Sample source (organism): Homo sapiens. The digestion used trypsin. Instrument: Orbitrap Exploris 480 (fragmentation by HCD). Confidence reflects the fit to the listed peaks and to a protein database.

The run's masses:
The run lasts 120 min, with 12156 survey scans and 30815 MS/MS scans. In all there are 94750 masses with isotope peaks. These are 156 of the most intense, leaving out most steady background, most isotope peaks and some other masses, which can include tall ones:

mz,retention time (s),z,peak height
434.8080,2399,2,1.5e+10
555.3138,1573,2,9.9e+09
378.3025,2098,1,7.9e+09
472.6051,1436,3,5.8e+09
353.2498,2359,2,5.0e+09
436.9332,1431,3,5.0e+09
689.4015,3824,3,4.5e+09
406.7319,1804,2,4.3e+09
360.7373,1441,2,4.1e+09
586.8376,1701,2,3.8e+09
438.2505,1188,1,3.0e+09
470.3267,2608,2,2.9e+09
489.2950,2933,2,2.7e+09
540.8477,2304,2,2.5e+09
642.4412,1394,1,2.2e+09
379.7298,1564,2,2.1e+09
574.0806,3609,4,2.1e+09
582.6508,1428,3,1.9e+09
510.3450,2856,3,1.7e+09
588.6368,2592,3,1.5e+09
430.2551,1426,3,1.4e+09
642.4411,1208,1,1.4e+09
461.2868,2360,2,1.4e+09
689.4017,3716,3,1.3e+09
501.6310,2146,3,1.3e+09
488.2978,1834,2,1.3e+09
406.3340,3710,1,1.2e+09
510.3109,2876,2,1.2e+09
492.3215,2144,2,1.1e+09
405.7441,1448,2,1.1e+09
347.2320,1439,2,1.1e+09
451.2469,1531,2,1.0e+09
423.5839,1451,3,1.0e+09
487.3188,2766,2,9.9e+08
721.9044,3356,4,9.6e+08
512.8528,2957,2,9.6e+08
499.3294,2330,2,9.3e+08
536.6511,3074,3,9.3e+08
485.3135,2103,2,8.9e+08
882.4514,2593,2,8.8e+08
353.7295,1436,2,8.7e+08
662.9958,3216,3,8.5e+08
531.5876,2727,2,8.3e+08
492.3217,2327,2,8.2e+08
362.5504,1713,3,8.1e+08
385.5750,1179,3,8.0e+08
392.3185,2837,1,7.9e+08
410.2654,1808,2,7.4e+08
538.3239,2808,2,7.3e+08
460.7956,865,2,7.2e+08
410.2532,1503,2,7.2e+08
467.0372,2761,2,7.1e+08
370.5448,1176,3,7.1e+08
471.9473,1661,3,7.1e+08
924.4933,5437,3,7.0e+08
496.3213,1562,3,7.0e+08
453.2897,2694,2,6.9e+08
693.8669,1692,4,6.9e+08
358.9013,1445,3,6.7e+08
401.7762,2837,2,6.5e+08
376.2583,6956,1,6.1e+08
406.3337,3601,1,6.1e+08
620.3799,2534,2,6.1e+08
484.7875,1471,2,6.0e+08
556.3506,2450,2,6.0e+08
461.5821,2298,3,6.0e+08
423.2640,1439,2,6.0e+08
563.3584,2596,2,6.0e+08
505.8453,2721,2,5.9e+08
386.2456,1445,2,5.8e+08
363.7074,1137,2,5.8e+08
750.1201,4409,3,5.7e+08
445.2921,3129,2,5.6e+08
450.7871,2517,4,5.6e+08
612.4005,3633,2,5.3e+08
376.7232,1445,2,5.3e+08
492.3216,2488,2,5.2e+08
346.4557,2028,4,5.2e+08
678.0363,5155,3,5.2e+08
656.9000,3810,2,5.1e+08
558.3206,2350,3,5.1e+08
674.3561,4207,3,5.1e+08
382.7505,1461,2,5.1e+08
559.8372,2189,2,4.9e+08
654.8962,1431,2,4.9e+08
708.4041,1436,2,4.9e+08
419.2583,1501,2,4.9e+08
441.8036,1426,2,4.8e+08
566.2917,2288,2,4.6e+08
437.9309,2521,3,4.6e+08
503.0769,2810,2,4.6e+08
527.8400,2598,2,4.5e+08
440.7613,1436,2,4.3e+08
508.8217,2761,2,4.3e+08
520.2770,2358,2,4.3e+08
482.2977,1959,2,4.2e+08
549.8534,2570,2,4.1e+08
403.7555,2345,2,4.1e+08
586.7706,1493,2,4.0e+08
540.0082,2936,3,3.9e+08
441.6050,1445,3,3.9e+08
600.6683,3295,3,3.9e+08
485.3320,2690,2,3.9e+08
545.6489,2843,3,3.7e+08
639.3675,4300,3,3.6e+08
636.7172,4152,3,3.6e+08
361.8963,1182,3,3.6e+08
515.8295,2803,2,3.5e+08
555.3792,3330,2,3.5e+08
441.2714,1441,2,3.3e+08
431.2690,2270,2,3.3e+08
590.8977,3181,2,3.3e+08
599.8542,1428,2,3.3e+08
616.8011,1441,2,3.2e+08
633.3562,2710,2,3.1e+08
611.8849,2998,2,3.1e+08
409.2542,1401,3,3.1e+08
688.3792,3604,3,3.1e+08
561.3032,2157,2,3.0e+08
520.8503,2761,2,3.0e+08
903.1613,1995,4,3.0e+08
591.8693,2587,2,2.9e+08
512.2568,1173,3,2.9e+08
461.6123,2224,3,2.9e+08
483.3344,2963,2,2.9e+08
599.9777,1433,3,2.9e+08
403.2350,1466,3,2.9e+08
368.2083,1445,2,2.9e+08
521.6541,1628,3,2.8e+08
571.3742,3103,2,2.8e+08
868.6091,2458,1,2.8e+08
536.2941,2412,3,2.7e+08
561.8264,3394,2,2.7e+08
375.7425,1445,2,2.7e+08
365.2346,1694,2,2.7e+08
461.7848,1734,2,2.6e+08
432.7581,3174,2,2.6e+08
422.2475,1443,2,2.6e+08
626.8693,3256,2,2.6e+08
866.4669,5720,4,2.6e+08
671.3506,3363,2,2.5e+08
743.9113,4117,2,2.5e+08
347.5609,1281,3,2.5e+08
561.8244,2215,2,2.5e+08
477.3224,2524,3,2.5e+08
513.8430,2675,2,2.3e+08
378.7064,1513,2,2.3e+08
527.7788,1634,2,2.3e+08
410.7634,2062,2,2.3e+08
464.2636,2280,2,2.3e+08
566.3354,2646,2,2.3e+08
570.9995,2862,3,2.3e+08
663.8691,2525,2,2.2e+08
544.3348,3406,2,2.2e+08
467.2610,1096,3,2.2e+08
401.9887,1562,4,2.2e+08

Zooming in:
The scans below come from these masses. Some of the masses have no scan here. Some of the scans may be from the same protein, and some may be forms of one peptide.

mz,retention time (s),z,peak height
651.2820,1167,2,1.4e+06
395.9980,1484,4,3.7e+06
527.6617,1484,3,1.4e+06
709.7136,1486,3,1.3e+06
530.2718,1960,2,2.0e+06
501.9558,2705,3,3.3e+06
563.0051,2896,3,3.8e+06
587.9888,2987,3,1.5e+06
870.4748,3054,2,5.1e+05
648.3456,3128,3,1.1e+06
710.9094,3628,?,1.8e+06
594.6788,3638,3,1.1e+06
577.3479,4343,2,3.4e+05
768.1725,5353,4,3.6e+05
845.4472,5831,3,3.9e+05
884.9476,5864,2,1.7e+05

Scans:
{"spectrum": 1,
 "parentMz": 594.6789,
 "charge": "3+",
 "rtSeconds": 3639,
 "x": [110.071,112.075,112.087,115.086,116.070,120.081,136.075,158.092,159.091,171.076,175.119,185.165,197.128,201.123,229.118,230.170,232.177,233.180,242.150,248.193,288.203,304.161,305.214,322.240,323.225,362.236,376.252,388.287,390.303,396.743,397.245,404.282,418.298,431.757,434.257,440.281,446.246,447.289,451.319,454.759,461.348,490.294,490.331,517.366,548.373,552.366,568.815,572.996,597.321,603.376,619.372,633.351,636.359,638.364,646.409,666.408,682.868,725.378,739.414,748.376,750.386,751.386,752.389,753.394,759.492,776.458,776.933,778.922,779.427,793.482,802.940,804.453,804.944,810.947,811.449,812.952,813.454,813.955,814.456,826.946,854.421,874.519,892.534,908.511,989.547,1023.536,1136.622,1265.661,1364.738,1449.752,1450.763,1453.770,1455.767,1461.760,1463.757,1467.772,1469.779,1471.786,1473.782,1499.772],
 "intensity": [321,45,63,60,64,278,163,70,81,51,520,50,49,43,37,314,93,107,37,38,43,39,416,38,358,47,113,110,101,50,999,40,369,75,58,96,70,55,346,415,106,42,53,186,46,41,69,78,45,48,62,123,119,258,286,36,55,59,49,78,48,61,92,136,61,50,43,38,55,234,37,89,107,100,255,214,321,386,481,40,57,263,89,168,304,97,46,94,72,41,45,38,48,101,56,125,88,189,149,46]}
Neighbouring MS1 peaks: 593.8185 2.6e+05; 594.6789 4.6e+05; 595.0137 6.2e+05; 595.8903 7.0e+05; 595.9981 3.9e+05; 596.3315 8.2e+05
Labelled peaks:
  112.087 imm(R-17)
  158.092 y(1)-17
  175.119 y(1)
  304.161 y(2)
  305.214 cleaved tag
  390.303 a(1)
  397.245 y(4)^2
  418.298 b(1)
  446.246 y(5)-17^2
  454.759 y(5)^2
  517.366 b(2)
  568.815 y(7)^2
  619.372 int(GK[TMTpro]Q[Deamidated])
  646.409 b(3)
  682.868 y(9)^2
  759.492 b(4)
  776.458 y(4)-17
  793.482 y(4)
  804.453 b(9)^2
  874.519 b(5)
  908.511 y(5)
  989.547 b(6)
  1023.536 y(6)
  1136.622 y(7)
  1265.661 y(8)
  1364.738 y(9)
Assignment: [TMTpro]-LVEIDN[Deamidated]GK[TMTpro]Q[Deamidated]R
Est. probability: 99%
From: Prelamin-A/C (LMNA, P02545)

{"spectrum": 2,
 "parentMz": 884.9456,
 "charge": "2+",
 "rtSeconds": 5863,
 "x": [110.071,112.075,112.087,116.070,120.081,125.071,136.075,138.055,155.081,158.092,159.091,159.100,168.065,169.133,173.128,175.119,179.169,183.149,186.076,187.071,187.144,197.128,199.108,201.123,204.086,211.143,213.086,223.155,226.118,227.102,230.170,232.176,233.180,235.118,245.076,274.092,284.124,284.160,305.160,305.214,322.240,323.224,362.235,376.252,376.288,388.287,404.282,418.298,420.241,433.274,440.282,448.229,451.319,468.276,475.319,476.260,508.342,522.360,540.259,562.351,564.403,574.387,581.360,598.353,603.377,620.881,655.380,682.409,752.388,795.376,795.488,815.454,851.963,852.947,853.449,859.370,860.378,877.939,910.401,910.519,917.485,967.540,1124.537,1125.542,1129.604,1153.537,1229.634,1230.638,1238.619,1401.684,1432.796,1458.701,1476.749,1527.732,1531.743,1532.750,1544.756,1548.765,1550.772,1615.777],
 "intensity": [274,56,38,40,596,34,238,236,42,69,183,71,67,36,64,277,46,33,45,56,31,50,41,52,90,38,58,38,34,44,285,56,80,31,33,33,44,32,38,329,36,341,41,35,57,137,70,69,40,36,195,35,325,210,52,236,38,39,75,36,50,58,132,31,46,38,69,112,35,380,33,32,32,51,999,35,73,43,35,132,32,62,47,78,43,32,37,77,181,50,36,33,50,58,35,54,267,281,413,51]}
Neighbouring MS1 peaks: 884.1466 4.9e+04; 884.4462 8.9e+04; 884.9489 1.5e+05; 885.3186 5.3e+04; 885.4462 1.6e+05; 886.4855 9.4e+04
Labelled peaks:
  112.087 imm(R-17)
  120.081 imm(F)
  136.075 imm(Y)
  158.092 y(1)-17
  175.119 y(1)
  305.160 y(2)-17
  305.214 cleaved tag
  440.282 a(1)
  468.276 b(1)
  476.260 y(4)-64
  540.259 y(4)
  581.360 b(2)
  682.409 b(3)
  795.376 y(7)-64
  795.488 b(4)
  852.947 parent-64^2
  859.370 y(7)
  910.401 y(8)-64
  910.519 b(5)
  967.540 b(6)
  1124.537 y(10)-64
  1229.634 b(8)
Assignment: [TMTpro]-YLTLDGFDAM[Oxidation]FR
Est. probability: 99%
From: Cytoplasmic FMR1-interacting protein 1 (CYFIP1, Q7L576)

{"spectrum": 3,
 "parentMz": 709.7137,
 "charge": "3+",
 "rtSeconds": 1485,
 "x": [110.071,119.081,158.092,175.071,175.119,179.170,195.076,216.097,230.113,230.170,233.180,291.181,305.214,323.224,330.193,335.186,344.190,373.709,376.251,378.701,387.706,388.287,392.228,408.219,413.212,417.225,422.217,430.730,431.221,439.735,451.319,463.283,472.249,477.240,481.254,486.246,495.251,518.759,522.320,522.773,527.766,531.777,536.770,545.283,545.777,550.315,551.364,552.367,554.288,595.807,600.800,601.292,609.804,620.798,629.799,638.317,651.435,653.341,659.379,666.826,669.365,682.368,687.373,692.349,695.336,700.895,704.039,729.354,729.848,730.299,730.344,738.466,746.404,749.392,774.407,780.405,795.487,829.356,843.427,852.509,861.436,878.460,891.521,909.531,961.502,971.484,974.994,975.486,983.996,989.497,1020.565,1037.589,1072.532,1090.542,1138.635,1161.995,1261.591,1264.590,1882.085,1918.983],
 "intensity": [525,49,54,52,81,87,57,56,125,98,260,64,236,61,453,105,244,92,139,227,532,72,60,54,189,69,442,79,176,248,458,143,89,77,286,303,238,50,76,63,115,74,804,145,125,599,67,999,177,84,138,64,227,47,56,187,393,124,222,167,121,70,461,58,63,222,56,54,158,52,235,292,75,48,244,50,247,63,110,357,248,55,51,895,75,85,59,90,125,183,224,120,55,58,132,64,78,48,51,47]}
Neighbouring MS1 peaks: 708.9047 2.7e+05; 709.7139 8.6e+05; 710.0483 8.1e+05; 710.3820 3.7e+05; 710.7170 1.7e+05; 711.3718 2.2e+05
Labelled peaks:
  110.071 imm(H)
  175.071 int(SS)
  216.097 int(SQ)
  230.113 int(QT)
  305.214 cleaved tag
  335.186 b(4)-18^2
  344.190 b(4)^2
  376.251 b(1)
  378.701 b(5)-18^2
  387.706 b(5)^2
  422.217 b(6)-18^2
  431.221 b(6)^2
  451.319 y(1)
  463.283 b(2)
  486.246 b(7)-18^2
  495.251 b(7)^2
  522.320 a(3)
  536.770 b(8)-18^2
  545.777 b(8)^2
  550.315 b(3)
  552.367 y(2)
  600.800 b(9)-18^2
  601.292 b(9)-17^2
  609.804 b(9)^2
  629.799 b(10)-17^2
  638.317 b(10)^2
  651.435 y(3)
  659.379 a(4)
  666.826 b(11)^2
  669.365 b(4)-18
  687.373 b(4)
  695.336 b(12)^2
  704.039 parent-17^3
  729.848 b(13)-18^2
  730.344 b(13)-17^2
  738.466 y(4)
  774.407 b(5)
  780.405 y(13)-18^2
  795.487 y(5)
  843.427 b(6)-18
  852.509 y(6)
  861.436 b(6)
  891.521 y(7)-18
  909.531 y(7)
  961.502 a(7)
  971.484 b(7)-18
  989.497 b(7)
  1020.565 y(8)-17
  1037.589 y(8)
  1072.532 b(8)-18
  1090.542 b(8)
  1138.635 y(9)
Assignment: [TMTpro]-ASSHSSQTQGGGSVTK[TMTpro]
Est. probability: 99%
From: Prelamin-A/C (LMNA, P02545)

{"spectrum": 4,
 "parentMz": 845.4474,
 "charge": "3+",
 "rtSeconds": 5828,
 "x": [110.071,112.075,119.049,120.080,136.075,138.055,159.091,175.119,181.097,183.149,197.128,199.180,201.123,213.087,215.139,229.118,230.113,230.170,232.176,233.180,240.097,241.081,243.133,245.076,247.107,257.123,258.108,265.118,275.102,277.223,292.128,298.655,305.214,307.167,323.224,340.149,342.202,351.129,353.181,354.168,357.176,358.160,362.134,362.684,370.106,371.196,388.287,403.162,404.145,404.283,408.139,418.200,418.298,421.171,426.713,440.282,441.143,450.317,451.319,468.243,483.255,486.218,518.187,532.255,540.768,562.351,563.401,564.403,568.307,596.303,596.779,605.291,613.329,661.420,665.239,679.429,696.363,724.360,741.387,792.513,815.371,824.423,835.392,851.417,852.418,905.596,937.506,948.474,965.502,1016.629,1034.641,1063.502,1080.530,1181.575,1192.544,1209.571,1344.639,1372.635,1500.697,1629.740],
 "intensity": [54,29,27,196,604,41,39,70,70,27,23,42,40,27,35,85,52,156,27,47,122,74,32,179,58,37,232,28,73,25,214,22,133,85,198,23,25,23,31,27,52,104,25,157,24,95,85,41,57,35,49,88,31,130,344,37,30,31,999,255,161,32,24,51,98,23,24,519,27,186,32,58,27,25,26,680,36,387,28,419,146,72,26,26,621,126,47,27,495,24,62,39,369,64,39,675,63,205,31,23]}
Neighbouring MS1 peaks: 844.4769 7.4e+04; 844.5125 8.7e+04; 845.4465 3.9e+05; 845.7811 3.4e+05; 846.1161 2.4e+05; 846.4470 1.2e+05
Labelled peaks:
  136.075 imm(Y)
  201.123 int(LD-28)
  215.139 int(EL-28)
  229.118 int(LD)
  230.113 int(QE-28)
  240.097 int(QE-18)
  243.133 int(EL)
  245.076 int(DE)
  257.123 int(QQ)
  258.108 int(QE)
  292.128 int(YQ)
  305.214 cleaved tag
  340.149 int(LDE-18)
  342.202 int(LLD)
  357.176 int(QLD)
  358.160 int(LDE)
  403.162 int(EYQ-18)
  408.139 int(DEY)
  421.171 int(EYQ)
  451.319 y(1)
  468.243 b(1)
  486.218 int(QLDE)
  564.403 y(2)
  568.307 a(2)
  596.303 b(2)
  661.420 y(3)-18
  679.429 y(3)
  696.363 a(3)
  724.360 b(3)
  792.513 y(4)
  824.423 a(4)
  835.392 b(4)-17
  852.418 b(4)
  905.596 y(5)
  937.506 a(5)
  948.474 b(5)-17
  965.502 b(5)
  1016.629 y(6)-18
  1034.641 y(6)
  1063.502 b(6)-17
  1080.530 b(6)
  1181.575 a(7)
  1192.544 b(7)-17
  1209.571 b(7)
  1344.639 a(8)
  1372.635 b(8)
  1500.697 b(9)
  1629.740 b(10)
Assignment: [TMTpro]-M[Dioxidation]QQQLDEYQELLDIK[TMTpro]
Est. probability: 90%
From: Prelamin-A/C (LMNA, P02545)

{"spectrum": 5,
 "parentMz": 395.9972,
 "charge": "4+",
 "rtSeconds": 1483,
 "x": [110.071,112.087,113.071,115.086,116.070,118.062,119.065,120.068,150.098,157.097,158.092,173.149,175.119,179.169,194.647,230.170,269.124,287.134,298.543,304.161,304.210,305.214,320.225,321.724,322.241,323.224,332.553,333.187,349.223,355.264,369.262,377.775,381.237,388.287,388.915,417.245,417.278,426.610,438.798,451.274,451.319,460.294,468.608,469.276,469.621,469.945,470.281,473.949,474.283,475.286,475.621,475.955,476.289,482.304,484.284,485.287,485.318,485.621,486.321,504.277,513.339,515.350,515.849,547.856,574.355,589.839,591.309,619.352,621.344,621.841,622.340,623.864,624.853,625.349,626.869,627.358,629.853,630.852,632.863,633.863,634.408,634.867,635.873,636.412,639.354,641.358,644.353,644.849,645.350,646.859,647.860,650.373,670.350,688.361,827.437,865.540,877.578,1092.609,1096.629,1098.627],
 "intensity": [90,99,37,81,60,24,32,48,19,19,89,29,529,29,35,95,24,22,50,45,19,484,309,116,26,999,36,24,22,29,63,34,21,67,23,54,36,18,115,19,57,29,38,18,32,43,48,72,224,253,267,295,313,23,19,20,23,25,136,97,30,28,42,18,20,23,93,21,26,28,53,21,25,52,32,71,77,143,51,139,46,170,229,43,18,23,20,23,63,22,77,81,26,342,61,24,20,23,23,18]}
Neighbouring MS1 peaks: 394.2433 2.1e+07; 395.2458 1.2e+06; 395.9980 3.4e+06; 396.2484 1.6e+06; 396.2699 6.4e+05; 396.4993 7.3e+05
Labelled peaks:
  112.087 imm(R-17)
  158.092 y(1)-17
  175.119 y(1)
  287.134 y(2)-17
  298.543 b(2)^3
  304.161 y(2)
  305.214 cleaved tag
  369.262 b(1)^2
  388.915 b(5)^3
  417.245 y(3)
  426.610 b(6)^3
  438.798 b(2)-17^2
  469.621 b(7)^3
  504.277 y(4)
  574.355 b(5)-17^2
  591.309 y(5)
  670.350 y(6)-18
  688.361 y(6)
  827.437 y(7)-17
Assignment: [TMTpro]-K[TMTpro]RPSSLER
Est. probability: 99%
From: Filaggrin (FLG, P20930), a common contaminant

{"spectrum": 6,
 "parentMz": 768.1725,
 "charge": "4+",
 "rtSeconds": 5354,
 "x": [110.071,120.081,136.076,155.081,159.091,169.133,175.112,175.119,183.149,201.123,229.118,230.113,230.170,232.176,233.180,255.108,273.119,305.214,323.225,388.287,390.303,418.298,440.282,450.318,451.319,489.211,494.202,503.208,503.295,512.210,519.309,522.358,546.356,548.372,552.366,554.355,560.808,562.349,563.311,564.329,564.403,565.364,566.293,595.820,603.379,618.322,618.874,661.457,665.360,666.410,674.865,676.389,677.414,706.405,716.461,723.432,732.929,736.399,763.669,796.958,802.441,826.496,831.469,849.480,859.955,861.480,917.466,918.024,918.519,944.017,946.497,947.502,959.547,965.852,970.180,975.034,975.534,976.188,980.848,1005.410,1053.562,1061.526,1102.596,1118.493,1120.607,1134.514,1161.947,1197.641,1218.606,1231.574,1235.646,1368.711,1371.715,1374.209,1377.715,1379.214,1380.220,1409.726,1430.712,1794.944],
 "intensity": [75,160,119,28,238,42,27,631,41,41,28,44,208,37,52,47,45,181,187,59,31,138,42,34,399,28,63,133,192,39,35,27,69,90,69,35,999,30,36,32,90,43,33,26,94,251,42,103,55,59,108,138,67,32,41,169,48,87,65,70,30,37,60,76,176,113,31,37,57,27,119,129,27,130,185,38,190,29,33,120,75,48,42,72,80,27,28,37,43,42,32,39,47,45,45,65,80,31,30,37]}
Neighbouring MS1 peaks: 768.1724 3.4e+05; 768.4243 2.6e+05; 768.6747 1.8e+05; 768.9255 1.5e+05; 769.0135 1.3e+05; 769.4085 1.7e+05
Labelled peaks:
  136.076 imm(Y)
  175.119 y(1)
  201.123 int(DL-28)
  229.118 int(DL)
  273.119 y(2)-17
  305.214 cleaved tag
  390.303 a(1)
  418.298 b(1)
  503.295 y(8)^2
  546.356 b(2)
  554.355 b(4)^2
  560.808 y(9)^2
  562.349 int(EK[TMTpro])
  566.293 y(4)
  618.322 y(10)^2
  618.874 b(5)^2
  665.360 y(5)
  674.865 y(11)^2
  676.389 b(6)^2
  732.929 b(7)^2
  736.399 y(6)
  763.669 parent-18^4
  796.958 b(8)^2
  802.441 b(15)^3
  831.469 y(7)-18
  849.480 y(7)
  859.955 y(14)^2
  861.480 b(9)^2
  917.466 y(15)^2
  918.024 b(10)^2
  918.519 b(10)^2 13C
  965.852 b(19)^3
  975.534 b(11)^2
  1102.596 y(9)-18
  1120.607 y(9)
  1218.606 y(10)-17
  1235.646 y(10)
Assignment: [TMTpro]-LQEK[TMTpro]EDLQELN[Deamidated]DRLAVYIDR
Est. probability: 99%
From: Prelamin-A/C (LMNA, P02545)

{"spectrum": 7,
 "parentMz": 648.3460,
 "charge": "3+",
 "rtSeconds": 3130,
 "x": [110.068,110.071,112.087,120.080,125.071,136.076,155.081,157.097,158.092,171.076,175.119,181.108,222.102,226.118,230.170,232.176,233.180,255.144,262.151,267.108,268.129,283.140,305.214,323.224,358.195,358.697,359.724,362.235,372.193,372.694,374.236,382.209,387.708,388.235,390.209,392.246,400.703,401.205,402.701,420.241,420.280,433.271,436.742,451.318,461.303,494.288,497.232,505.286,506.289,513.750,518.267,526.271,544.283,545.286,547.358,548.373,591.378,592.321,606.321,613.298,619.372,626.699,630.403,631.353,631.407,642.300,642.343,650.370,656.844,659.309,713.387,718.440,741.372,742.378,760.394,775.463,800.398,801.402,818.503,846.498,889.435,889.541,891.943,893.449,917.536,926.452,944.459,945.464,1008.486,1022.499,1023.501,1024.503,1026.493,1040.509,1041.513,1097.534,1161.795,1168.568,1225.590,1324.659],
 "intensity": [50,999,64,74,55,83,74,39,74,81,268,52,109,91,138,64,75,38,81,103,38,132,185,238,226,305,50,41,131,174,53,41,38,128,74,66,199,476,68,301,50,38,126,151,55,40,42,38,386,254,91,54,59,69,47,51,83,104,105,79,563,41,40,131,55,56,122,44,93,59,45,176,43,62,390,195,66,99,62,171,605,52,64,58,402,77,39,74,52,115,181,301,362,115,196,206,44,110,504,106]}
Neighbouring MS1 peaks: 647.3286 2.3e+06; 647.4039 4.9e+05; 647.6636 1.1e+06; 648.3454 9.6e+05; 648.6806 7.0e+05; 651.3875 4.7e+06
Labelled peaks:
  110.071 imm(H)
  112.087 imm(R-17)
  157.097 int(VG)
  158.092 y(1)-17
  175.119 y(1)
  262.151 y(2)
  267.108 int(HE)
  305.214 cleaved tag
  390.209 y(3)
  392.246 b(1)
  506.289 b(2)
  513.750 y(8)^2
  518.267 y(4)
  591.378 a(3)
  592.321 b(9)^2
  613.298 y(11)^2
  619.372 b(3)
  631.353 y(5)
  642.343 parent-18^3
  656.844 b(10)^2
  713.387 b(11)^2
  718.440 b(4)
  742.378 y(6)-18
  760.394 y(6)
  775.463 b(5)
  818.503 a(6)
  846.498 b(6)
  889.435 y(7)
  889.541 a(7)
  917.536 b(7)
  1008.486 y(8)-18
  1026.493 y(8)
  1097.534 y(9)
  1168.568 y(10)
  1225.590 y(11)
  1324.659 y(12)
Assignment: [TMTpro]-SNLVGAAHEELQQSR
Est. probability: 99%
From: Prelamin-A/C (LMNA, P02545)

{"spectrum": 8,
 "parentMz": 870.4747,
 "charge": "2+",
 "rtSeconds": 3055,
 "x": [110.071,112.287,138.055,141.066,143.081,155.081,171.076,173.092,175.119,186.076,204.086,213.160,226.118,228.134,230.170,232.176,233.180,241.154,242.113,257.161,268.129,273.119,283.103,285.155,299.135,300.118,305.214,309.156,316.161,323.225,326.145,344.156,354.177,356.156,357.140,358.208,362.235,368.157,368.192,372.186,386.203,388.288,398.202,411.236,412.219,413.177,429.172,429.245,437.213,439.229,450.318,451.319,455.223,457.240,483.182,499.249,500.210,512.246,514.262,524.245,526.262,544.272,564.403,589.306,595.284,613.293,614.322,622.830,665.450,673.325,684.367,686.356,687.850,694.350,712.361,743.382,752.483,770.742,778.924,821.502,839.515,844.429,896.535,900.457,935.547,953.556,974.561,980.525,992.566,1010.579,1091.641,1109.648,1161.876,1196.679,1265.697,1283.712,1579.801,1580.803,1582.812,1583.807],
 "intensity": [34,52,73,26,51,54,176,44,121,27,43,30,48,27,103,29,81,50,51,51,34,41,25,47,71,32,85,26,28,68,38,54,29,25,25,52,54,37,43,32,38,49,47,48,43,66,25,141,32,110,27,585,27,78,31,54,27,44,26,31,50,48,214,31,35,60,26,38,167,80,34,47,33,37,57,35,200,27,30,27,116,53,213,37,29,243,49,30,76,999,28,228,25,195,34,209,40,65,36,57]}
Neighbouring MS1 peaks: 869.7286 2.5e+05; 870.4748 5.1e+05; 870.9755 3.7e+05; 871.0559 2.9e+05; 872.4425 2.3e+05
Labelled peaks:
  155.081 b(2)-18
  173.092 b(2)
  228.134 int(GGL)
  273.119 int(TGGG)
  285.155 int(GGGL)
  305.214 cleaved tag
  316.161 a(5)
  326.145 b(5)-18
  344.156 b(5)
  429.245 a(6)
  439.229 b(6)-18
  451.319 y(1)
  457.240 b(6)
  526.262 b(7)-18
  544.272 b(7)
  564.403 y(2)
  613.293 b(8)-18
  665.450 y(3)
  712.361 b(9)-18
  752.483 y(4)
  821.502 y(5)-18
  839.515 y(5)
  896.535 y(6)
  935.547 y(7)-18
  953.556 y(7)
  992.566 y(8)-18
  1010.579 y(8)
  1091.641 y(9)-18
  1109.648 y(9)
  1196.679 y(10)
  1265.697 y(11)-18
  1283.712 y(11)
Assignment: ATGGGLSSVGGGSSTIK[TMTpro]
Est. probability: 99%
From: Keratin, type II cytoskeletal 6B (KRT6B, P04259) (or a close relative), a common contaminant

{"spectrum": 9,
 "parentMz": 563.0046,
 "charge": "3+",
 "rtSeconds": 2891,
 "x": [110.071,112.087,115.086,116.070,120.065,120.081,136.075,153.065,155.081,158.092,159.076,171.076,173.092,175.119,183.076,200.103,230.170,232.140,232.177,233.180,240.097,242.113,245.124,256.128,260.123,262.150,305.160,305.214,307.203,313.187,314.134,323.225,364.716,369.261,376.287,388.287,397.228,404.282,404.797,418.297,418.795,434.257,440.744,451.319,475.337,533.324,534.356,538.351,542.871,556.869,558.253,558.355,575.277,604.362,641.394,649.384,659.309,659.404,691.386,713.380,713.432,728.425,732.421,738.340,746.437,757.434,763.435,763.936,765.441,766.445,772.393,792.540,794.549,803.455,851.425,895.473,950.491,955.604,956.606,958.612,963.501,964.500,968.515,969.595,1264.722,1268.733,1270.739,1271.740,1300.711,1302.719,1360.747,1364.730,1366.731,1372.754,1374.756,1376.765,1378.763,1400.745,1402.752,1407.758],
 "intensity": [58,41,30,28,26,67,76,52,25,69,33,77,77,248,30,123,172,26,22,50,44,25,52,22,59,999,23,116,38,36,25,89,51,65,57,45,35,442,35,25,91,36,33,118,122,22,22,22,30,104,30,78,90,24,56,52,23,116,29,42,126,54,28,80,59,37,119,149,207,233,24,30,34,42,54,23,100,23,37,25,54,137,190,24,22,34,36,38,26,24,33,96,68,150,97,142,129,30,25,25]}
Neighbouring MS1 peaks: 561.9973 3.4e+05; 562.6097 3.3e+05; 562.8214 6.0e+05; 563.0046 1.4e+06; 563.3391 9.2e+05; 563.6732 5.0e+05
Labelled peaks:
  112.087 imm(R-17)
  136.075 imm(Y)
  158.092 y(1)-17
  175.119 y(1)
  245.124 y(2)-17
  262.150 y(2)
  305.214 cleaved tag
  314.134 int(PTD)
  369.261 b(1)^2
  418.795 b(2)^2
  475.337 b(3)^2
  556.869 b(4)^2
  558.253 y(5)-17
  575.277 y(5)
  713.432 b(7)^2
  738.340 y(6)
  851.425 y(7)
  950.491 y(8)
Assignment: [TMTpro]-K[TMTpro]VIYPTDSR
Est. probability: 99%
From: Choline transporter-like protein 2 (SLC44A2, Q8IWA5)

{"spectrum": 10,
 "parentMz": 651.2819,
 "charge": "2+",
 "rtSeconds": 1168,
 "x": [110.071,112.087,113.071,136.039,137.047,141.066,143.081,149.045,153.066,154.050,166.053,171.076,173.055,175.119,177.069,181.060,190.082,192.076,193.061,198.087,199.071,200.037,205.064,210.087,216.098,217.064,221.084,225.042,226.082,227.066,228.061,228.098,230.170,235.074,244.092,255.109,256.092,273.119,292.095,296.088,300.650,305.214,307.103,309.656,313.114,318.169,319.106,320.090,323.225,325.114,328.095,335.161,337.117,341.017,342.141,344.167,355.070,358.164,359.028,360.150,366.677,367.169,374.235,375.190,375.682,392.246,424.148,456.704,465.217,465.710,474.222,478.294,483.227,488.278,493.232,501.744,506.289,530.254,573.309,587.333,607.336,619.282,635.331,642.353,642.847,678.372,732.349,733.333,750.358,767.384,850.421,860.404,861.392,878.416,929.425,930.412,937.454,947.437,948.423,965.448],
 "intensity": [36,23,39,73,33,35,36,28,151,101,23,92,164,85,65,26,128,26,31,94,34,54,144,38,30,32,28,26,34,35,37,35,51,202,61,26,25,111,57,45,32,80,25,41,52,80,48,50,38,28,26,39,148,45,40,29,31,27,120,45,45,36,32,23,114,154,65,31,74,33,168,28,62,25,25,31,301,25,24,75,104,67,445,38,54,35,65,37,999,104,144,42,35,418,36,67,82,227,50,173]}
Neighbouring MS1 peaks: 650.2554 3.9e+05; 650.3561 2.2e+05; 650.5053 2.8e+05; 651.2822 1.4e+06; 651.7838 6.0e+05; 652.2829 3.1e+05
Labelled peaks:
  173.055 y(2)-17
  177.069 int(M[Oxidation]G-28)
  190.082 y(2)
  198.087 int(QS-18)
  205.064 int(M[Oxidation]G)
  216.098 int(QS)
  217.064 int(SM[Oxidation]-18)
  226.082 int(NE-18)
  235.074 int(SM[Oxidation])
  244.092 int(NE)
  273.119 y(3)-64
  292.095 int(SM[Oxidation]G)
  305.214 cleaved tag
  319.106 y(3)-18
  320.090 y(3)-17
  337.117 y(3)
  360.150 y(4)-64
  392.246 b(1)
  424.148 y(4)
  478.294 a(2)
  488.278 b(2)-18
  506.289 b(2)
  607.336 a(3)
  619.282 parent-64^2
  635.331 b(3)
  732.349 b(4)-18
  733.333 b(4)-17
  750.358 b(4)
  850.421 a(5)
  860.404 b(5)-18
  861.392 b(5)-17
  878.416 b(5)
  937.454 a(6)
  947.437 b(6)-18
  948.423 b(6)-17
  965.448 b(6)
Assignment: [TMTpro]-SNEDQSM[Oxidation]GN
Est. probability: 99%
From: Prelamin-A/C (LMNA, P02545)

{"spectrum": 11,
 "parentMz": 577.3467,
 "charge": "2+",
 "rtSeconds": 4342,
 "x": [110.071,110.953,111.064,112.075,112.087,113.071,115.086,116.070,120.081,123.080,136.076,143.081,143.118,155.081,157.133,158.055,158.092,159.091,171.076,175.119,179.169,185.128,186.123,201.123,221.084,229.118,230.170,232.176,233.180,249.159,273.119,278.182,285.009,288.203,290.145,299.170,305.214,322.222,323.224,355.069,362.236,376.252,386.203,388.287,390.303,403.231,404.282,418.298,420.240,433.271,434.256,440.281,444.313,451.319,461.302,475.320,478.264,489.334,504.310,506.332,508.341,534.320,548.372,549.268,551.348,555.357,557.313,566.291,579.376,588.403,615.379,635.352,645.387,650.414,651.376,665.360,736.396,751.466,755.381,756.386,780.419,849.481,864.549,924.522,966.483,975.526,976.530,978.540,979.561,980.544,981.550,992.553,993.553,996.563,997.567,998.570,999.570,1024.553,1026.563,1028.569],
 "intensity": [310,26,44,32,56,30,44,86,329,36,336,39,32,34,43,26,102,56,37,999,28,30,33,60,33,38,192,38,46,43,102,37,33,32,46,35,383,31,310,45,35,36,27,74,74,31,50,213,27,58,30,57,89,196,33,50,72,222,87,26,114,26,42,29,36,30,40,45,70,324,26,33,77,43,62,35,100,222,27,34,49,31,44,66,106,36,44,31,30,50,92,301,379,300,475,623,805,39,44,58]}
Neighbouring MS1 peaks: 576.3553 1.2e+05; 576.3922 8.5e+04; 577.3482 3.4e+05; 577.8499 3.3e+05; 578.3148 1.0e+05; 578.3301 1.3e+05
Against scan 6, the neutral mass is about 1915.98 Da lighter. Shared peaks include scan 6's b(1), y(1), y(4), y(5) and y(6).
Labelled peaks:
  112.087 imm(R-17)
  136.076 imm(Y)
  158.092 y(1)-17
  175.119 y(1)
  273.119 y(2)-17
  290.145 y(2)
  305.214 cleaved tag
  386.203 y(3)-17
  390.303 a(1)
  403.231 y(3)
  418.298 b(1)
  489.334 b(2)
  549.268 y(4)-17
  566.291 y(4)
  588.403 b(3)
  665.360 y(5)
  736.396 y(6)
  751.466 b(4)
  864.549 b(5)
Assignment: [TMTpro]-LAVYIDR
Est. probability: 99%
From: Prelamin-A/C (LMNA, P02545)

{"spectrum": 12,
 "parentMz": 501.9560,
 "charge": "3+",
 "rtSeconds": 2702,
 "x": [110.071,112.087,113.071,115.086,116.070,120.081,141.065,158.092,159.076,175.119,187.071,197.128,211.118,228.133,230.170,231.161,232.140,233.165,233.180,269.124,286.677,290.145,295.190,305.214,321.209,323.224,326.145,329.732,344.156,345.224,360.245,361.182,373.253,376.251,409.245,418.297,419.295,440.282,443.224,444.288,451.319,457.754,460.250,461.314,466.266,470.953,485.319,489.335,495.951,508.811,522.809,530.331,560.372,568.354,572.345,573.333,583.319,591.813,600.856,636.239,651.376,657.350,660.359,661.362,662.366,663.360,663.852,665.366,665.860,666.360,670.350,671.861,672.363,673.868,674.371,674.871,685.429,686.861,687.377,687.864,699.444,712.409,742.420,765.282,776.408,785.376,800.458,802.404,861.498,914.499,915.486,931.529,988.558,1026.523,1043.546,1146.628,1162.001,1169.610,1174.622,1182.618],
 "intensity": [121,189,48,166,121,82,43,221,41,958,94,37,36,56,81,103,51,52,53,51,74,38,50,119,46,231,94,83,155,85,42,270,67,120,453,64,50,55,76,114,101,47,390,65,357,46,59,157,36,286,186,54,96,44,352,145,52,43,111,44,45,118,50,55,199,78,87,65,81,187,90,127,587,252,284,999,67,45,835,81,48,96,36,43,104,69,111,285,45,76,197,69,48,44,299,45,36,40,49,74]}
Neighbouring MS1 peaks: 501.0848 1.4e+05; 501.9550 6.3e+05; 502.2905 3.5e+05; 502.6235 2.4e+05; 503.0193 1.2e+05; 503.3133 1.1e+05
Labelled peaks:
  112.087 imm(R-17)
  158.092 y(1)-17
  159.076 int(GE-28)
  175.119 y(1)
  187.071 int(GE)
  228.133 int(NI)
  231.161 b(1)^2
  286.677 b(2)-17^2
  295.190 b(2)^2
  305.214 cleaved tag
  344.156 y(3)-17
  361.182 y(3)
  409.245 b(4)^2
  443.224 y(4)-17
  457.754 b(5)-17^2
  460.250 y(4)
  461.314 b(1)
  466.266 b(5)^2
  495.951 parent-18^3
  522.809 b(6)^2
  572.345 b(7)^2
  573.333 y(5)
  600.856 b(8)^2
  670.350 y(6)-17
  685.429 b(3)-17
  687.377 y(6)
  785.376 y(7)-17
  800.458 b(4)-17
  802.404 y(7)
  914.499 b(5)-17
  915.486 y(8)
  931.529 b(5)
  1026.523 y(9)-17
  1043.546 y(9)
Assignment: [TMTpro]-RQLDNIVGER
Est. probability: 99%
From: Keratin, type II cytoskeletal 6B (KRT6B, P04259) (or a close relative), a common contaminant

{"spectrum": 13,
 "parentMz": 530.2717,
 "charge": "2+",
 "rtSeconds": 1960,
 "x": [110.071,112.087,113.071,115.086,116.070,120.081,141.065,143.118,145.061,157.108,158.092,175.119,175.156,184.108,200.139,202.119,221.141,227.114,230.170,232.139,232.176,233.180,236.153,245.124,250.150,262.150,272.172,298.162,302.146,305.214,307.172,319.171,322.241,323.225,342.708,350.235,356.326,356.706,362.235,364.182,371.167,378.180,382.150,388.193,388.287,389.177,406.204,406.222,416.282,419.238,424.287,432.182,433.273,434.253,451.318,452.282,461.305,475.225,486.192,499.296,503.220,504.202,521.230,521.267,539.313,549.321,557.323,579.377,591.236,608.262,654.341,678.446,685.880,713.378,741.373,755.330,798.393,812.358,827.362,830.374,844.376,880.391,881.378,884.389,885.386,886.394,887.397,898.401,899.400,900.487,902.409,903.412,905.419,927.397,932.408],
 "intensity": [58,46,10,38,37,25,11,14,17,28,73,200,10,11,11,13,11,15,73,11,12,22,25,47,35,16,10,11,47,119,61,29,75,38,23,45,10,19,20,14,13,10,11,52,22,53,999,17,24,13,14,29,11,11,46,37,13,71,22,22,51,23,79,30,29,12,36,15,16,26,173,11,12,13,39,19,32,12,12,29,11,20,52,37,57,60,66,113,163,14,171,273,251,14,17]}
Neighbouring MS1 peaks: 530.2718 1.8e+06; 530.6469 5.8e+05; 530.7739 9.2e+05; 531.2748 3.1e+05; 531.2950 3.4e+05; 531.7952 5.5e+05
Labelled peaks:
  112.087 imm(R-17)
  120.081 imm(F)
  145.061 int(SG)
  157.108 y(1)-18
  158.092 y(1)-17
  175.119 y(1)
  245.124 y(2)-17
  262.150 y(2)
  302.146 y(3)-17
  305.214 cleaved tag
  319.171 y(3)
  388.193 y(4)-18
  389.177 y(4)-17
  406.204 y(4)
  424.287 a(1)
  452.282 b(1)
  503.220 y(5)-18
  504.202 y(5)-17
  521.230 y(5)
  521.267 parent-18^2
  539.313 b(2)
  591.236 y(6)-17
  608.262 y(6)
  654.341 b(3)
  713.378 a(4)
  741.373 b(4)
  798.393 b(5)
Assignment: [TMTpro]-FSN[Deamidated]SGSR
Est. probability: 99%
From: Phospholipase A2, membrane associated (PLA2G2A, P14555)

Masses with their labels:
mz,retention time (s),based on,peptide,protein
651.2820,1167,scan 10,[TMTpro]-SNEDQSM[Oxidation]GN,LMNA
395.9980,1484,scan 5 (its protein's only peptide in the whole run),[TMTpro]-K[TMTpro]RPSSLER,"FLG, a contaminant (rests on one peptide)"
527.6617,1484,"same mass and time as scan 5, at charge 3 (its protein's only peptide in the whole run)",[TMTpro]-K[TMTpro]RPSSLER,"FLG, a contaminant (rests on one peptide)"
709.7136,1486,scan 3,[TMTpro]-ASSHSSQTQGGGSVTK[TMTpro],LMNA
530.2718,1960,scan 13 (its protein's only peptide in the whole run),[TMTpro]-FSN[Deamidated]SGSR,PLA2G2A (rests on one peptide)
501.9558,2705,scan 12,[TMTpro]-RQLDNIVGER,"KRT6B (or a close relative), a contaminant"
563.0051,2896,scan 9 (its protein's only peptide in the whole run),[TMTpro]-K[TMTpro]VIYPTDSR,SLC44A2 (rests on one peptide)
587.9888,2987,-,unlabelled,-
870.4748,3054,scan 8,ATGGGLSSVGGGSSTIK[TMTpro],"KRT6B (or a close relative), a contaminant"
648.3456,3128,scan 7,[TMTpro]-SNLVGAAHEELQQSR,LMNA
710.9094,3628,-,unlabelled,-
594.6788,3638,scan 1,[TMTpro]-LVEIDN[Deamidated]GK[TMTpro]Q[Deamidated]R,LMNA
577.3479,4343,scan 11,[TMTpro]-LAVYIDR,LMNA
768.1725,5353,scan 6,[TMTpro]-LQEK[TMTpro]EDLQELN[Deamidated]DRLAVYIDR,LMNA
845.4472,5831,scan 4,[TMTpro]-M[Dioxidation]QQQLDEYQELLDIK[TMTpro],LMNA
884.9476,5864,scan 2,[TMTpro]-YLTLDGFDAM[Oxidation]FR,CYFIP1

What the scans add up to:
- Scans 1, 3, 4, 6, 7, 10 and 11: 7 peptides of Prelamin-A/C (LMNA, P02545). These scans cover residues 29-48, 226-235, 282-296, 352-366, 402-417 and 458-466 of its 664 residues.
- Scans 8 and 12: 2 peptides of Keratin, type II cytoskeletal 6B (KRT6B, P04259), a common contaminant. These scans cover residues 223-232 and 534-550 of its 564 residues.